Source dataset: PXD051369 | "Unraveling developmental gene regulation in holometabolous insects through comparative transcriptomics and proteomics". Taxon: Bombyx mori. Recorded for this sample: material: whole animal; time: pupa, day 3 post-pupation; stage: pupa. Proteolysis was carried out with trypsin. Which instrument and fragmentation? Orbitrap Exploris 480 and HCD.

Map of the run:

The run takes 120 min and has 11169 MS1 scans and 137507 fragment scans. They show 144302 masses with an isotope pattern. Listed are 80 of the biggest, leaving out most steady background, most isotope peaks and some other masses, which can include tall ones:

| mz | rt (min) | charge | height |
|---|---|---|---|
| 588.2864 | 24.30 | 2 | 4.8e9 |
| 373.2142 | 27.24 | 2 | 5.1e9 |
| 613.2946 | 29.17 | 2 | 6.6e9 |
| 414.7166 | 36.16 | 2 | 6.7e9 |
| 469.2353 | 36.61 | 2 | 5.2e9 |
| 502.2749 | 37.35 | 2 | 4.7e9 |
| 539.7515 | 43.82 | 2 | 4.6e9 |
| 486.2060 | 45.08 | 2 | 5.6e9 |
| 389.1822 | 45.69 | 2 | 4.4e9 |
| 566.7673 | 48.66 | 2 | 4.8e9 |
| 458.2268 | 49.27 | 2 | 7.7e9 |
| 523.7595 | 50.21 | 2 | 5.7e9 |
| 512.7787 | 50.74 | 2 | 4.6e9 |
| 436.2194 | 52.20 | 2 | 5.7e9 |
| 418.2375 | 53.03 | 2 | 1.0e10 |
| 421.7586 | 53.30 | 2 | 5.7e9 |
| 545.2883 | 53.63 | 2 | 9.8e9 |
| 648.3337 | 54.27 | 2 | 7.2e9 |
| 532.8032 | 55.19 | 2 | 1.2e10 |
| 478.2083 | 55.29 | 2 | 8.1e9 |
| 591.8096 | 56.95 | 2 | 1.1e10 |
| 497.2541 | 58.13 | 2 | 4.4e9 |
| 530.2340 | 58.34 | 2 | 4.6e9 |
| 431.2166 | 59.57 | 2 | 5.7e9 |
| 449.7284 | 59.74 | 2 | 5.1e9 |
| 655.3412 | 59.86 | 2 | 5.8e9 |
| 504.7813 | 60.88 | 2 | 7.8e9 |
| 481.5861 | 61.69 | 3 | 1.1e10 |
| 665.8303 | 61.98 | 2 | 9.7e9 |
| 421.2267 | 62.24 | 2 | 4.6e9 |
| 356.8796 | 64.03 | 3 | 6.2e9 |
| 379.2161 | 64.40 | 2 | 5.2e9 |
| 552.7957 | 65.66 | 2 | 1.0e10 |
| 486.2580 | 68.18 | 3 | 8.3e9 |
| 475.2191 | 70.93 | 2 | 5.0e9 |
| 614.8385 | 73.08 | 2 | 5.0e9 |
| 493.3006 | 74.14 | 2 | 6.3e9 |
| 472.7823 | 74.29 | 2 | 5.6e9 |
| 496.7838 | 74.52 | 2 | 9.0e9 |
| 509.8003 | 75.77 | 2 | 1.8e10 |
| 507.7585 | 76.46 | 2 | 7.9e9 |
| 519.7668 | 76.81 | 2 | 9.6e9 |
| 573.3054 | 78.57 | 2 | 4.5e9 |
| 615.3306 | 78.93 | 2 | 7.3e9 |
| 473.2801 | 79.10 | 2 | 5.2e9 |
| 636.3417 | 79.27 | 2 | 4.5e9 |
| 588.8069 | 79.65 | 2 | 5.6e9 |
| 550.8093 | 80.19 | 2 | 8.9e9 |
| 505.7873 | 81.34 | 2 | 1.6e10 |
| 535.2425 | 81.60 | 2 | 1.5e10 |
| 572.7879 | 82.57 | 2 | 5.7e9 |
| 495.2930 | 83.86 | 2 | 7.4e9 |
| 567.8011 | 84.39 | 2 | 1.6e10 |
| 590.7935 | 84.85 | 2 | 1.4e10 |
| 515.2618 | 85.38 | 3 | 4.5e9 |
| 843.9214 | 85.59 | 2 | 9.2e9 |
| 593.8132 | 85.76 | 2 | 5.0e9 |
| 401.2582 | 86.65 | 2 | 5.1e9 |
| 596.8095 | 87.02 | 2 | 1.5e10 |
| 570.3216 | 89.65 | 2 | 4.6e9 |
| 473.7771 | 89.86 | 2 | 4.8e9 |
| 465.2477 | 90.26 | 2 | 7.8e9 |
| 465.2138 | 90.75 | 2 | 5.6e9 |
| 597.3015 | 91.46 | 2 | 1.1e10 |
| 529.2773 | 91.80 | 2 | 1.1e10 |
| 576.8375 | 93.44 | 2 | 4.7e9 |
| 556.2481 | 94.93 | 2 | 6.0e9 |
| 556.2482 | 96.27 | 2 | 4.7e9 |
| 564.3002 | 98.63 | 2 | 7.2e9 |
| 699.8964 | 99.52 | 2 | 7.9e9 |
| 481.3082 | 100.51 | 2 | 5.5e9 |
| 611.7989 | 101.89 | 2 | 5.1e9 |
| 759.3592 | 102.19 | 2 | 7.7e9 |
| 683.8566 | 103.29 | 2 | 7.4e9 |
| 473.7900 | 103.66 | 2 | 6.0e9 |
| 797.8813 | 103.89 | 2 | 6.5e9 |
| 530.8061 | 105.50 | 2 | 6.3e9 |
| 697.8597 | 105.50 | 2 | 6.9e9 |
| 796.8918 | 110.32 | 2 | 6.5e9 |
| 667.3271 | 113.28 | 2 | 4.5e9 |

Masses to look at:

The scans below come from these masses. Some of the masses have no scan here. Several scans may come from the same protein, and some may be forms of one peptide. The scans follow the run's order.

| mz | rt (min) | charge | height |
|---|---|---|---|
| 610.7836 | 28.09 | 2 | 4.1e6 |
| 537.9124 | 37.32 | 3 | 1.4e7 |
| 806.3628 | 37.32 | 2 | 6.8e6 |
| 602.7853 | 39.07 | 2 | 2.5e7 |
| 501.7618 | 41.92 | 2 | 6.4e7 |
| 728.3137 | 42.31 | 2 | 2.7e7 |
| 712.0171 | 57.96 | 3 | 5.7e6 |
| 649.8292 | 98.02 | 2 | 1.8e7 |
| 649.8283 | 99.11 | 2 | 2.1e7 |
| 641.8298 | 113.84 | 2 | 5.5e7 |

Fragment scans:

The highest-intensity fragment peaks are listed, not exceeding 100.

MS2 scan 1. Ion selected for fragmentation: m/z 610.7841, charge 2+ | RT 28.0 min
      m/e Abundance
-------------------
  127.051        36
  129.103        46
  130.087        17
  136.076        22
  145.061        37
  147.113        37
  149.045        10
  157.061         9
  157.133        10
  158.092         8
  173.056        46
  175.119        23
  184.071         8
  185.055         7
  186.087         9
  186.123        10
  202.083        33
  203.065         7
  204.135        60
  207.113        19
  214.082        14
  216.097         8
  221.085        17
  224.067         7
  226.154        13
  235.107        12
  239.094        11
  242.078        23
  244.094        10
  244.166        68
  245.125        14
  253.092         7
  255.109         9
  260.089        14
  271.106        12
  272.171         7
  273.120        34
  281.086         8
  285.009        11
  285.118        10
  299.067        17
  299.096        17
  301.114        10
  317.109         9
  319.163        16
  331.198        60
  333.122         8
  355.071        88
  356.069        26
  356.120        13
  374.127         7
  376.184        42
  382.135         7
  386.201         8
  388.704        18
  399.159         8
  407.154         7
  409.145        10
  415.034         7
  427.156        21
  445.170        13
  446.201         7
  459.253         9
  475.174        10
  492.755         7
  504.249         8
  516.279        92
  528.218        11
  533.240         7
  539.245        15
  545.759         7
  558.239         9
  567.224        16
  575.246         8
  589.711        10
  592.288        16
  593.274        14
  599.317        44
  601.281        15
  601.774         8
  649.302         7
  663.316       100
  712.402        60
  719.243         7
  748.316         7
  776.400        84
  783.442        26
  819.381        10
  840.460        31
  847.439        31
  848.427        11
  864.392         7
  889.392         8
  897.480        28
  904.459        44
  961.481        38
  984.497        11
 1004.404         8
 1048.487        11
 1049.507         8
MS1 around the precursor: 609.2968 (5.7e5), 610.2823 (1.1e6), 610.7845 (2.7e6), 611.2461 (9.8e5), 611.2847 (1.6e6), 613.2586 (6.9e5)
Fragment matches: y1 +K = 147.113, y2 +P = 244.166, y3 +S = 331.198, y4 +Q = 459.253, y5 +G = 516.279, y6 +M(ox) = 663.316, y7 +L = 776.400, y7++ = 388.704, y8 +A = 847.439, y9 +G = 904.459, y10 +G = 961.481, b2 +GD = 173.056, b3 +S = 260.089, b4 +G = 317.109, b6 +GA = 445.170, y1-H2O = 129.103, y1-NH3 = 130.087, y2-H2O = 226.154, y6-CH4SO = 599.317, y7-CH4SO = 712.402, y8-CH4SO = 783.442, y9-CH4SO = 840.460, y10-CH4SO = 897.480, b3-H2O = 242.078, b4-H2O = 299.096, b5-H2O = 356.120, b6-H2O = 427.156, a2 = 145.061, parent-H2O++ = 601.774, internal-SGG-H2O = 184.071, internal-GGA = 186.087, internal-SGG = 202.083, internal-GQS-H2O = 255.109, internal-GQS = 273.120, internal-M(ox)GQ = 333.122
Candidate: GDSGGALM(ox)GQSPK
Certainty: high
Runners-up: nothing close
Source protein: CLIP domain-containing serine protease HP8 (Q2VG86)

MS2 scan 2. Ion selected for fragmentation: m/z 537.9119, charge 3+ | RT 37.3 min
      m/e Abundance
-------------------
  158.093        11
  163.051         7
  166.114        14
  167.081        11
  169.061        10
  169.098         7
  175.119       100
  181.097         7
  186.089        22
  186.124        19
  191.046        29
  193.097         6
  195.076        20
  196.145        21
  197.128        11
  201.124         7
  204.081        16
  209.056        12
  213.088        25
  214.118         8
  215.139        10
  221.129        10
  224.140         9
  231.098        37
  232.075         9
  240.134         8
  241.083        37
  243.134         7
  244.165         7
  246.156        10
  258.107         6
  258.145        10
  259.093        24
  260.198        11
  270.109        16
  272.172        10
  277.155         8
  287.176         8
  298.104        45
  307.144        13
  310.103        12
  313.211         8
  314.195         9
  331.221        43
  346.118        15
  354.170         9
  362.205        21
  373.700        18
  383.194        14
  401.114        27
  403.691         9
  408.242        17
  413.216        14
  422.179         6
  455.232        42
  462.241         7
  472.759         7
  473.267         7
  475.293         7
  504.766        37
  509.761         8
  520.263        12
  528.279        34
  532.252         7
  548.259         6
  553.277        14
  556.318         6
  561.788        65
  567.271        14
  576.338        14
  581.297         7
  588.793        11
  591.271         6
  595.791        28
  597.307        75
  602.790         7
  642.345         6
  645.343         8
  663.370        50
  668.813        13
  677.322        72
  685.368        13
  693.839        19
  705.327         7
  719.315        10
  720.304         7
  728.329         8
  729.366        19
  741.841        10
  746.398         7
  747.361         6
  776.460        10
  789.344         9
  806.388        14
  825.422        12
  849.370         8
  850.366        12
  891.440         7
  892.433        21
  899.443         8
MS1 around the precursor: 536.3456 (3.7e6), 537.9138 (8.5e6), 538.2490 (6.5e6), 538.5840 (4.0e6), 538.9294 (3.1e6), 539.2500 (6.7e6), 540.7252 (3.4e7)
Fragment matches: y1 +R = 175.119, y2 +R = 331.221, y2++ = 166.114, y6 = 746.398, y6++ = 373.700, y7++ +Y = 455.232, y8++ +V = 504.766, y9++ +N = 561.788, y10++ +A = 597.307, y11++ +C(cam) = 677.322, y12++ +E = 741.841, b2 +EE = 259.093, b12++ = 719.315, y1-NH3 = 158.093, y2-H2O = 313.211, y2-NH3 = 314.195, y6-NH3 = 729.366, y7-H2O = 891.440, y7-NH3 = 892.433, y9-NH3++ = 553.277, y10-NH3++ = 588.793, y11-NH3++ = 668.813, b2-H2O = 241.083, b3-H2O = 401.114, a2 = 231.098, internal-AN = 186.089, internal-NV-CO = 186.124, internal-C(cam)A-CO = 204.081, internal-NV = 214.118, internal-C(cam)A = 232.075, internal-C(cam)AN = 346.118
Candidate: EEC(cam)ANVYSNVDRR
Certainty: high
Runners-up: nothing close
Source protein: CLIP domain-containing serine protease HP8 (Q2VG86)

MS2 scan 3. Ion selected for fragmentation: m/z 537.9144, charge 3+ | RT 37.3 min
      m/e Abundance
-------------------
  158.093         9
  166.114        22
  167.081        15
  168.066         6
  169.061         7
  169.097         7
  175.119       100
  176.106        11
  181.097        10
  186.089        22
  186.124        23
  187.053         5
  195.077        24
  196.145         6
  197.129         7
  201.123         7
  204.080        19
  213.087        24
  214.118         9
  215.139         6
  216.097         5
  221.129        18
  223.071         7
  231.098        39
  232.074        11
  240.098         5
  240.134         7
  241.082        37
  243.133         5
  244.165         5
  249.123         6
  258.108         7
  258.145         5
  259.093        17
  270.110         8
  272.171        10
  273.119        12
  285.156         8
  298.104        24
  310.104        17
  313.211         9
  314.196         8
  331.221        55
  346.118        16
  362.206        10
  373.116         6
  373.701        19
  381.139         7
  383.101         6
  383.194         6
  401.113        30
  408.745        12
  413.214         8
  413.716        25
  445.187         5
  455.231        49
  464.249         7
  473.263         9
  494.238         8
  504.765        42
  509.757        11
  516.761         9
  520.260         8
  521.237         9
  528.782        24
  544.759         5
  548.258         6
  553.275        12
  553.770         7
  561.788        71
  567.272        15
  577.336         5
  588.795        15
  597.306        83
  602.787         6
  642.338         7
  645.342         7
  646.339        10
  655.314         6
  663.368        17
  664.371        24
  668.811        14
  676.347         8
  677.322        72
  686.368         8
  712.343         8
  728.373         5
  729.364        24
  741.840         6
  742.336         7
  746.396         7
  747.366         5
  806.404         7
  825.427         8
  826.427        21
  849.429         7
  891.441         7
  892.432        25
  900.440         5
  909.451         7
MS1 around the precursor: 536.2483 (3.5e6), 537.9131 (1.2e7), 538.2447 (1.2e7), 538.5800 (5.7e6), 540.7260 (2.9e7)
The same precursor as scan 2 and at about the same time. The peaks in common include scan 2's y6, y6++, y7++, y8++, y9++, y10++, y11++ and y12++.
Fragment matches: y1 +R = 175.119, y2 +R = 331.221, y2++ = 166.114, y6 = 746.396, y6++ = 373.701, y7 +Y = 909.451, y7++ = 455.231, y8++ +V = 504.765, y9++ +N = 561.788, y10++ +A = 597.306, y11++ +C(cam) = 677.322, y12++ +E = 741.840, b2 +EE = 259.093, y1-NH3 = 158.093, y2-H2O = 313.211, y2-NH3 = 314.196, y5-NH3 = 642.338, y6-NH3 = 729.364, y7-H2O = 891.441, y7-NH3 = 892.432, y9-NH3++ = 553.275, y10-NH3++ = 588.795, y11-NH3++ = 668.811, b2-H2O = 241.082, b3-H2O = 401.113, a2 = 231.098, internal-AN = 186.089, internal-NV-CO = 186.124, internal-C(cam)A-CO = 204.080, internal-NV = 214.118, internal-C(cam)A = 232.074, internal-ANV = 285.156, internal-C(cam)AN = 346.118, internal-C(cam)ANV = 445.187, y12++ isotope = 742.336
Candidate: EEC(cam)ANVYSNVDRR
Certainty: fairly high
Runners-up: nothing close
Source protein: CLIP domain-containing serine protease HP8 (Q2VG86)

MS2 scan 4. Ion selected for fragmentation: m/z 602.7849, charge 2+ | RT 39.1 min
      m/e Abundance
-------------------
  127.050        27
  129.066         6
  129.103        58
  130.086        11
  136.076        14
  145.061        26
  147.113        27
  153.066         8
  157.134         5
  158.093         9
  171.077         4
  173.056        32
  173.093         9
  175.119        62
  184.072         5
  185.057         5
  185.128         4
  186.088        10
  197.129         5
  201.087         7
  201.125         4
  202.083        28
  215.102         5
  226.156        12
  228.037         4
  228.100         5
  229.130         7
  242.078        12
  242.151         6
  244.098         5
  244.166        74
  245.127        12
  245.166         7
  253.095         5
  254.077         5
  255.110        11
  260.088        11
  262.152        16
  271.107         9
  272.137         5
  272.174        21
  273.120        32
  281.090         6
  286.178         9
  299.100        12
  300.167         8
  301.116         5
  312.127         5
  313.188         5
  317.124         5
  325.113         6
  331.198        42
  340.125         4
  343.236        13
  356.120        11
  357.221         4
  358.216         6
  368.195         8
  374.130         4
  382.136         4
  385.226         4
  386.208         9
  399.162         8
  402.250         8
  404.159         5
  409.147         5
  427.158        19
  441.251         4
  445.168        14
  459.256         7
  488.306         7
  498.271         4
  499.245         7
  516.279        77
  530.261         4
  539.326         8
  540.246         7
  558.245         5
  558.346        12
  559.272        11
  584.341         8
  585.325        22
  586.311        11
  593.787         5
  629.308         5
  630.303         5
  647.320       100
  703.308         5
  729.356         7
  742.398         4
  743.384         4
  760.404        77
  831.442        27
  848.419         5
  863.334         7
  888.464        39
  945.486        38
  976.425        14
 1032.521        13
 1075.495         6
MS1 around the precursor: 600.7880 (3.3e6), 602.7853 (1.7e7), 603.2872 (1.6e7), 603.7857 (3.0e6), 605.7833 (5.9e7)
Relative to scan 1, this peptide measures about 16.00 Da lighter. Recurring here: that scan's b2, b3, b6, y1, y2, y3, y4 and y5. Moved by the same mass: scan 1's y6 to 647.320, y7 to 760.404, y8 to 831.442, y9 to 888.464, y10 to 945.486.
Fragment matches: y1 +K = 147.113, y2 +P = 244.166, y3 +S = 331.198, y4 +Q = 459.256, y5 +G = 516.279, y6 +M = 647.320, y7 +L = 760.404, y8 +A = 831.442, y9 +G = 888.464, y10 +G = 945.486, y11 +S = 1032.521, b2 +GD = 173.056, b3 +S = 260.088, b5 +GG = 374.130, b6 +A = 445.168, y1-H2O = 129.103, y1-NH3 = 130.086, y2-H2O = 226.156, y3-H2O = 313.188, y4-H2O = 441.251, y5-H2O = 498.271, y6-H2O = 629.308, y7-H2O = 742.398, y7-NH3 = 743.384, b3-H2O = 242.078, b4-H2O = 299.100, b5-H2O = 356.120, b6-H2O = 427.158, b7-H2O = 540.246, a2 = 145.061, parent-H2O++ = 593.787, internal-GA = 129.066, internal-AL-CO = 157.134, internal-GQ-CO = 158.093, internal-SGG-H2O = 184.072, internal-AL = 185.128, internal-GQ = 186.088, internal-SGG = 202.083, internal-GAL = 242.151, internal-GQS-H2O = 255.110, internal-GQS = 273.120, internal-MGQS = 404.159
Candidate: GDSGGALMGQSPK
Certainty: high
Runners-up: nothing close
Source protein: CLIP domain-containing serine protease HP8 (Q2VG86)

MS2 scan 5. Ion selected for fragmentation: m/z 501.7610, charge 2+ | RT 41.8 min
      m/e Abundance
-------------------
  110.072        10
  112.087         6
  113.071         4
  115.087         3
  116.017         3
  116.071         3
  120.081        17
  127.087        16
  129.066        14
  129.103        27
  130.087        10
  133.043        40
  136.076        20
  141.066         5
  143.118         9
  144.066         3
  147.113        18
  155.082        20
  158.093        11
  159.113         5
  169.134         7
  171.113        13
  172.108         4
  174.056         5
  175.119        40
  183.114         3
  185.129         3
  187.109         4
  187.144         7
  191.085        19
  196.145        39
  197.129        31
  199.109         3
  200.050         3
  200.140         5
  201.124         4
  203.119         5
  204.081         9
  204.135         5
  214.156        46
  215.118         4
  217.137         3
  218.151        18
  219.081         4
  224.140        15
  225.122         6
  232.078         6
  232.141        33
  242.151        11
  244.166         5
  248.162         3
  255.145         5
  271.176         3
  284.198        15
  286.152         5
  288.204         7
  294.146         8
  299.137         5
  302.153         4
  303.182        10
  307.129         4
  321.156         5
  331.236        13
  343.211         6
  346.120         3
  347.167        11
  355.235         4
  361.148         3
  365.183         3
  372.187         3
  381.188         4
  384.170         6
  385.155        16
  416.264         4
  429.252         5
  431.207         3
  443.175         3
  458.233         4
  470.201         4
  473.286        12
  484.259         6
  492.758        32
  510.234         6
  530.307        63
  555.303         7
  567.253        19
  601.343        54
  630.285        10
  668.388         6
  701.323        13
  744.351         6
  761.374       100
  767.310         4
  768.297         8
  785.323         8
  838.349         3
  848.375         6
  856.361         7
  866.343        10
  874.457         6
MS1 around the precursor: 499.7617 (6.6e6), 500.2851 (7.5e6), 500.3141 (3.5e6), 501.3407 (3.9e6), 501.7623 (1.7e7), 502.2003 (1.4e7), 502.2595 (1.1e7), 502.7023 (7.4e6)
Fragment matches: y1 +R = 175.119, y2 +G = 232.141, y3 +A = 303.182, y4 +L = 416.264, y5 +G = 473.286, y6 +G = 530.307, y7 +A = 601.343, y8 +C(cam) = 761.374, y8++ = 381.188, y9 +I = 874.457, b2 +QI = 242.151, y1-NH3 = 158.093, y3-NH3 = 286.152, y8-NH3 = 744.351, b2-H2O = 224.140, b2-NH3 = 225.122, b3-H2O = 384.170, b3-NH3 = 385.155, a2 = 214.156, parent-H2O++ = 492.758, internal-AG = 129.066, internal-GL-CO = 143.118, internal-GL = 171.113, internal-LA = 185.129, internal-C(cam)A-CO = 204.081, internal-C(cam)A = 232.078, internal-C(cam)AGG = 346.120, imm R-NH3 = 112.087, imm C(cam) = 133.043
Candidate: QIC(cam)AGGLAGR
Certainty: high
Runners-up: nothing close
Source protein: CLIP domain-containing serine protease HP8 (Q2VG86)

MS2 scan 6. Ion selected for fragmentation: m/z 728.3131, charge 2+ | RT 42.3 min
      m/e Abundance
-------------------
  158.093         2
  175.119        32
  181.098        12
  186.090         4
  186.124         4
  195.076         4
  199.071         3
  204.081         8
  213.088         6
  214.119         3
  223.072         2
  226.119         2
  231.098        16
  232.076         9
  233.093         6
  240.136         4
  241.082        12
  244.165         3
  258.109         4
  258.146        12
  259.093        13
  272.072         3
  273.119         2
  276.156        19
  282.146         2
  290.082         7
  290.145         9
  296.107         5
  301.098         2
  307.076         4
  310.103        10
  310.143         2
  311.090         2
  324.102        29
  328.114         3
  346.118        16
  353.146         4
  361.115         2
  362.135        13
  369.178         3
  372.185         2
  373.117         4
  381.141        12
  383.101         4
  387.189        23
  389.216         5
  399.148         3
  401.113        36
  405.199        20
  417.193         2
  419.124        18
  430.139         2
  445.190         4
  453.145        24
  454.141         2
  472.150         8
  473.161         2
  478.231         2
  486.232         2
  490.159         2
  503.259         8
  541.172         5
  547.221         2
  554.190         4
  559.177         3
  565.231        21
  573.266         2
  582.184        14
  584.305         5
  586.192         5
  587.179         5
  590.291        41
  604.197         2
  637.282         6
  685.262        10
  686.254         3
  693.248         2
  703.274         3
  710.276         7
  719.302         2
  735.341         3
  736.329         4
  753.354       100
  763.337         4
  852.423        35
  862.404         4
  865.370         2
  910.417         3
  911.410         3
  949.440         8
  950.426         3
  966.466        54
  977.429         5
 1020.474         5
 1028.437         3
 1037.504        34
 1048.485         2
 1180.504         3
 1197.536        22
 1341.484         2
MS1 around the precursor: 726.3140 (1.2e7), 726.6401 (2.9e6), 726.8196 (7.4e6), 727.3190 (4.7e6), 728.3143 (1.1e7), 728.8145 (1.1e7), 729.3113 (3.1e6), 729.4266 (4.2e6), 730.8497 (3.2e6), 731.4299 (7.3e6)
Against scan 2, this peptide measures about 156.10 Da lighter. The peaks in common include scan 2's b2 and y1. Moved by the same mass: scan 2's y6 to 590.291 (y5 here).
Fragment matches: y1 +R = 175.119, y2 +D = 290.145, y3 +V = 389.216, y4 +N = 503.259, y5 +S = 590.291, y6 +Y = 753.354, y7 +V = 852.423, y8 +N = 966.466, y9 +A = 1037.504, y10 +C(cam) = 1197.536, b2 +EE = 259.093, b3 +C(cam) = 419.124, b4 +A = 490.159, b6 +NV = 703.274, y1-NH3 = 158.093, y2-NH3 = 273.119, y3-NH3 = 372.185, y4-NH3 = 486.232, y5-NH3 = 573.266, y6-H2O = 735.341, y6-NH3 = 736.329, y8-NH3 = 949.440, y9-NH3 = 1020.474, y10-NH3 = 1180.504, b2-H2O = 241.082, b3-H2O = 401.113, b4-H2O = 472.150, b5-H2O = 586.192, b5-NH3 = 587.179, b6-H2O = 685.262, a2 = 231.098, parent-H2O++ = 719.302, internal-NV-CO = 186.124, internal-C(cam)A-CO = 204.081, internal-NV = 214.119, internal-C(cam)A = 232.076, internal-EC(cam)-H2O = 272.072, internal-EC(cam) = 290.082, internal-C(cam)AN = 346.118, internal-C(cam)ANV = 445.190
Candidate: EEC(cam)ANVYSNVDR
Certainty: high
Runners-up: nothing close
Source protein: CLIP domain-containing serine protease HP8 (Q2VG86)

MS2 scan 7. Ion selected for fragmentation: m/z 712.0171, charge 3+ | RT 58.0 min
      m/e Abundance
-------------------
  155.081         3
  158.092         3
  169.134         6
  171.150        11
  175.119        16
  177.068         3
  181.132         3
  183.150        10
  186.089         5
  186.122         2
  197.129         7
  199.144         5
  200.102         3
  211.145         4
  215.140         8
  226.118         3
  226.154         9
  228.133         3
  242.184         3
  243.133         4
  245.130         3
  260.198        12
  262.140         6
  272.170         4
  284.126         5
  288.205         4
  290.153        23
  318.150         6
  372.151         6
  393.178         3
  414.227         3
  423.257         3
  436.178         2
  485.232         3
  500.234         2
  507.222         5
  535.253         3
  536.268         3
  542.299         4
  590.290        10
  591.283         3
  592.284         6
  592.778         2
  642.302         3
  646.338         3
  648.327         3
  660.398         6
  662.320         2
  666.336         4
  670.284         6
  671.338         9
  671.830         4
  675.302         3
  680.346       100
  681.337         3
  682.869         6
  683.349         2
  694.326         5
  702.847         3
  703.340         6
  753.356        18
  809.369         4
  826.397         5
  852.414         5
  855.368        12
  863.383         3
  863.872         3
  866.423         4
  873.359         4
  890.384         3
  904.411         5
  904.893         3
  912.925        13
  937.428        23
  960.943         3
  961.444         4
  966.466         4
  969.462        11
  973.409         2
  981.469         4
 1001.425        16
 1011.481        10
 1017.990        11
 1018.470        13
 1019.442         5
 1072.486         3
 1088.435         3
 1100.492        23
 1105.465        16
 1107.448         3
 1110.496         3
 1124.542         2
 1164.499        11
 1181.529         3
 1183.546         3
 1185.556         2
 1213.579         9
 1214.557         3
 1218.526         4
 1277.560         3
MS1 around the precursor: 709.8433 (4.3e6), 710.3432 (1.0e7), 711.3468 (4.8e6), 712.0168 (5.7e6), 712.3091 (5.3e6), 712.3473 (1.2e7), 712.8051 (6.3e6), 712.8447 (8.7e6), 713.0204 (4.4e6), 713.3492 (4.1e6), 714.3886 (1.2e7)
Relative to scan 6, this peptide measures about 678.42 Da heavier. The peaks in common include that scan's y1, y5, y6 and y8.
Fragment matches: y1 +R = 175.119, y5 = 590.290, y6 +Y = 753.356, y8 +NV = 966.466, y14++ = 863.383, y15++ +V = 912.925, y16++ +I = 969.462, y17++ +P = 1017.990, b2 +VP = 197.129, y1-NH3 = 158.092, y15-NH3++ = 904.411, y16-NH3++ = 960.943, a2 = 169.134, y16-NH3++ isotope = 961.444
Candidate: VPIVNREEC(cam)ANVYSNVDR
Certainty: high
Runners-up: nothing close
Source protein: CLIP domain-containing serine protease HP8 (Q2VG86)

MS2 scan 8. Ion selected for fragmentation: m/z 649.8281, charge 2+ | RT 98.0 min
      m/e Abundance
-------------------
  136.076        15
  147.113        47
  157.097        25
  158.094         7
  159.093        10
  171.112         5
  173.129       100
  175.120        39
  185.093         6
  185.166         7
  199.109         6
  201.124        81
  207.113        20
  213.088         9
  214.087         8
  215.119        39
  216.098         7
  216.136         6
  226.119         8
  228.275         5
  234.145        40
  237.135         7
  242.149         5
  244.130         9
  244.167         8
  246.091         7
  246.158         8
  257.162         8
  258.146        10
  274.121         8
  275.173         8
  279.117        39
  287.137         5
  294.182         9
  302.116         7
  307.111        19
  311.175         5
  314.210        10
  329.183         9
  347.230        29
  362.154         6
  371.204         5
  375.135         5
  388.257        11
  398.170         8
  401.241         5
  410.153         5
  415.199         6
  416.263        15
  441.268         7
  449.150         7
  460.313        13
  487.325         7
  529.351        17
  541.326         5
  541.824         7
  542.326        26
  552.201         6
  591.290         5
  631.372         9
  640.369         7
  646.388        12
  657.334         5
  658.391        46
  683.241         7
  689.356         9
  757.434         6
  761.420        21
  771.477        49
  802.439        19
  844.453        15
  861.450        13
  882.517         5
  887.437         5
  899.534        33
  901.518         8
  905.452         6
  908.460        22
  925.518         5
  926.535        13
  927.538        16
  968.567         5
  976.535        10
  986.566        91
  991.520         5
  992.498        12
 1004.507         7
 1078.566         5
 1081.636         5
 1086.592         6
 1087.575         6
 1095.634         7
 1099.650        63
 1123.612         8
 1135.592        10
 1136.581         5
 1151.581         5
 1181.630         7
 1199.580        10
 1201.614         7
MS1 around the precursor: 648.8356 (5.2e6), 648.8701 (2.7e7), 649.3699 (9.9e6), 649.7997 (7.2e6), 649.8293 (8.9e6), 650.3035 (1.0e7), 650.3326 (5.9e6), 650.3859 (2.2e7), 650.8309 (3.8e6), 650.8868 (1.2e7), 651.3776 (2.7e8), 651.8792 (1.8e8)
Fragment matches: y1 +K = 147.113, y2 +S = 234.145, y3 +L = 347.230, y4 +I = 460.313, y5 +W = 646.388, y6 +D = 761.420, y7 +M(ox) = 908.460, y10 +GSF = 1199.580, b2 +VG = 157.097, b3 +S = 244.130, y7-CH4SO = 844.453, y8-CH4SO = 991.520, y9-CH4SO = 1078.566, y10-H2O++ = 591.290, b3-H2O = 226.119, a3 = 216.136, imm W = 159.093
Candidate: VGSFM(ox)DWILSK
Certainty: high
Runners-up: nothing close
Source protein: CLIP domain-containing serine protease HP8 (Q2VG86)
Probable co-eluting peptide: TVLSQIEIAVAR (2+, m/z 650.39): y1 = 175.120, b2 = 201.124, y2 = 246.158, b3 = 314.210, b4 = 401.241, y4 = 416.263, y6 = 658.391, y7 = 771.477, y8 = 899.534, y9 = 986.566, y10 = 1099.650

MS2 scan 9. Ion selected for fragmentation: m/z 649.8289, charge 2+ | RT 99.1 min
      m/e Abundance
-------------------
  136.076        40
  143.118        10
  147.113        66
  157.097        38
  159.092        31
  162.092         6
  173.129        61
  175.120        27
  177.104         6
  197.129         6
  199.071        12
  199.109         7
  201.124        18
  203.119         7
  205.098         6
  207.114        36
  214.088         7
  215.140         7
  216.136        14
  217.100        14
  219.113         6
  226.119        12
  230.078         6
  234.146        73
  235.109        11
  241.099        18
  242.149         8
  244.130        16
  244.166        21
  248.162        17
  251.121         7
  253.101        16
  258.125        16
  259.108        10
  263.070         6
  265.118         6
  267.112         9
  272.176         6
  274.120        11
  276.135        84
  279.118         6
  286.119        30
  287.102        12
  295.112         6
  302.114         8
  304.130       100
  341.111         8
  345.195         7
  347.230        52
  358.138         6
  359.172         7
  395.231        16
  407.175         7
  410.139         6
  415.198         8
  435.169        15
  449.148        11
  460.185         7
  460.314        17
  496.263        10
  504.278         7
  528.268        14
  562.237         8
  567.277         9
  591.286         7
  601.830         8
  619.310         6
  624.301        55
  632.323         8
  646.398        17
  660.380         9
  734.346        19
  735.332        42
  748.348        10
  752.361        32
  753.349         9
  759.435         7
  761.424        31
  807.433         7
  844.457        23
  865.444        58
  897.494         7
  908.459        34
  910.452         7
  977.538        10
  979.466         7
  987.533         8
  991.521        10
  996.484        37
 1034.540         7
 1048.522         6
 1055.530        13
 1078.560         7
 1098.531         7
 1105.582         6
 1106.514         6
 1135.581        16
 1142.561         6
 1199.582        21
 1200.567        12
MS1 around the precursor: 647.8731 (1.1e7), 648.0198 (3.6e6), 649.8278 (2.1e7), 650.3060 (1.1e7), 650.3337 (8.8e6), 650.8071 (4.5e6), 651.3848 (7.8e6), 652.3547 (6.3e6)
Same precursor as scan 8. Recurring here: that scan's y1, y2, y3, y4, y5, y6, y7 and y10.
Fragment matches: y1 +K = 147.113, y2 +S = 234.146, y3 +L = 347.230, y4 +I = 460.314, y5 +W = 646.398, y6 +D = 761.424, y7 +M(ox) = 908.459, y8 +F = 1055.530, y8++ = 528.268, y9 +S = 1142.561, y10 +G = 1199.582, b2 +VG = 157.097, b3 +S = 244.130, y7-CH4SO = 844.457, y9-CH4SO = 1078.560, y10-CH4SO = 1135.581, y10-H2O++ = 591.286, b3-H2O = 226.119, a3 = 216.136, internal-FM(ox)D = 410.139, internal-DWI = 415.198, internal-M(ox)DW = 449.148, internal-M(ox)DWI = 562.237, imm W = 159.092
Candidate: VGSFM(ox)DWILSK
Certainty: high
Runners-up: nothing close
Source protein: CLIP domain-containing serine protease HP8 (Q2VG86)

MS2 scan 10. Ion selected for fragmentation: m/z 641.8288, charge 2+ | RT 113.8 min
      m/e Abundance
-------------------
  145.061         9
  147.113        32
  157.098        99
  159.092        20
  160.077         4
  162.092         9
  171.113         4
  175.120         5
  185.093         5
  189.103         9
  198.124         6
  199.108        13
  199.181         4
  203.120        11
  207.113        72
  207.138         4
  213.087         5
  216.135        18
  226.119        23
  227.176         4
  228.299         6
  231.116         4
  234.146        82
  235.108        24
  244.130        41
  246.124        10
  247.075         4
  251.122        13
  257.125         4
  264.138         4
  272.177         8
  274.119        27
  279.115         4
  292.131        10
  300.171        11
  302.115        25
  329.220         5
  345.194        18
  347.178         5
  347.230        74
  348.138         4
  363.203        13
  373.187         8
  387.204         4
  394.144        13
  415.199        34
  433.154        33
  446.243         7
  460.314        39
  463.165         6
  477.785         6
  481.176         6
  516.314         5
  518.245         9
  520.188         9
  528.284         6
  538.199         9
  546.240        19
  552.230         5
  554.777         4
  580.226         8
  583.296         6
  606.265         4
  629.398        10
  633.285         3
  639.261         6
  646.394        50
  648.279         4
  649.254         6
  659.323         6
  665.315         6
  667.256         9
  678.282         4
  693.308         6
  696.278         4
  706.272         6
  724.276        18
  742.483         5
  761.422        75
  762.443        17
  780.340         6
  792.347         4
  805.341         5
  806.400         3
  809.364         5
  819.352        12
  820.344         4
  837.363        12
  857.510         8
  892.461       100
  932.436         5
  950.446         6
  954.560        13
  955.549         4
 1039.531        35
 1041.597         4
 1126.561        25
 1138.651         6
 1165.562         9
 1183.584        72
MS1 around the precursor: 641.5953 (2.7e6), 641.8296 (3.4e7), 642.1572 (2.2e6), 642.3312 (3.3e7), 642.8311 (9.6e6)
Against scan 8, the neutral mass is about 16.00 Da lighter. The peaks in common include that scan's b2, b3, y1, y2, y3, y4, y5 and y6. Shifted by that mass: scan 8's y7 to 892.461, y10 to 1183.584.
Fragment matches: y1 +K = 147.113, y2 +S = 234.146, y3 +L = 347.230, y4 +I = 460.314, y5 +W = 646.394, y6 +D = 761.422, y7 +M = 892.461, y8 +F = 1039.531, y9 +S = 1126.561, y10 +G = 1183.584, b2 +VG = 157.098, b3 +S = 244.130, y3-H2O = 329.220, y9-H2O++ = 554.777, y10-H2O++ = 583.296, b3-H2O = 226.119, b4-H2O = 373.187, b7-H2O = 805.341, a3 = 216.135, internal-GS = 145.061, internal-IL-CO = 199.181, internal-SF-CO = 207.113, internal-IL = 227.176, internal-SF = 235.108, internal-MD = 247.075, internal-FM-CO = 251.122, internal-WI-CO = 272.177, internal-DW-CO = 274.119, internal-FM = 279.115, internal-GSF = 292.131, internal-WI = 300.171, internal-DW = 302.115, internal-FMD = 394.144, internal-DWI = 415.199, internal-MDW = 433.154, internal-SFMD = 481.176, internal-DWIL = 528.284, internal-MDWI = 546.240, internal-FMDW = 580.226, imm W = 159.092
Candidate: VGSFMDWILSK
Certainty: high
Runners-up: nothing close
Source protein: CLIP domain-containing serine protease HP8 (Q2VG86)

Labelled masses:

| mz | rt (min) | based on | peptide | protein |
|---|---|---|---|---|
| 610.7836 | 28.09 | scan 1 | GDSGGALM(ox)GQSPK | CLIP domain-containing serine protease HP8 (Q2VG86) |
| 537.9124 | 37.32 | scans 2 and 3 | EEC(cam)ANVYSNVDRR | CLIP domain-containing serine protease HP8 (Q2VG86) |
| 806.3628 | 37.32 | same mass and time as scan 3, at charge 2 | EEC(cam)ANVYSNVDRR | CLIP domain-containing serine protease HP8 (Q2VG86) |
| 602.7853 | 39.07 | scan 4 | GDSGGALMGQSPK | CLIP domain-containing serine protease HP8 (Q2VG86) |
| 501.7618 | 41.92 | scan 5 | QIC(cam)AGGLAGR | CLIP domain-containing serine protease HP8 (Q2VG86) |
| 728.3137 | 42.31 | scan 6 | EEC(cam)ANVYSNVDR | CLIP domain-containing serine protease HP8 (Q2VG86) |
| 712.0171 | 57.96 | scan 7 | VPIVNREEC(cam)ANVYSNVDR | CLIP domain-containing serine protease HP8 (Q2VG86) |
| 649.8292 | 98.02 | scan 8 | VGSFM(ox)DWILSK | CLIP domain-containing serine protease HP8 (Q2VG86) |
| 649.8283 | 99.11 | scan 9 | VGSFM(ox)DWILSK | CLIP domain-containing serine protease HP8 (Q2VG86) |
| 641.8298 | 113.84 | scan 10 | VGSFMDWILSK | CLIP domain-containing serine protease HP8 (Q2VG86) |

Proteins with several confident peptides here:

- Scans 1, 2, 3, 4, 5, 6, 7, 8, 9 and 10: 6 peptides of CLIP domain-containing serine protease HP8 (Q2VG86). These scans cover residues 278-296, 301-310, 315-327 and 356-366 of its 369 residues.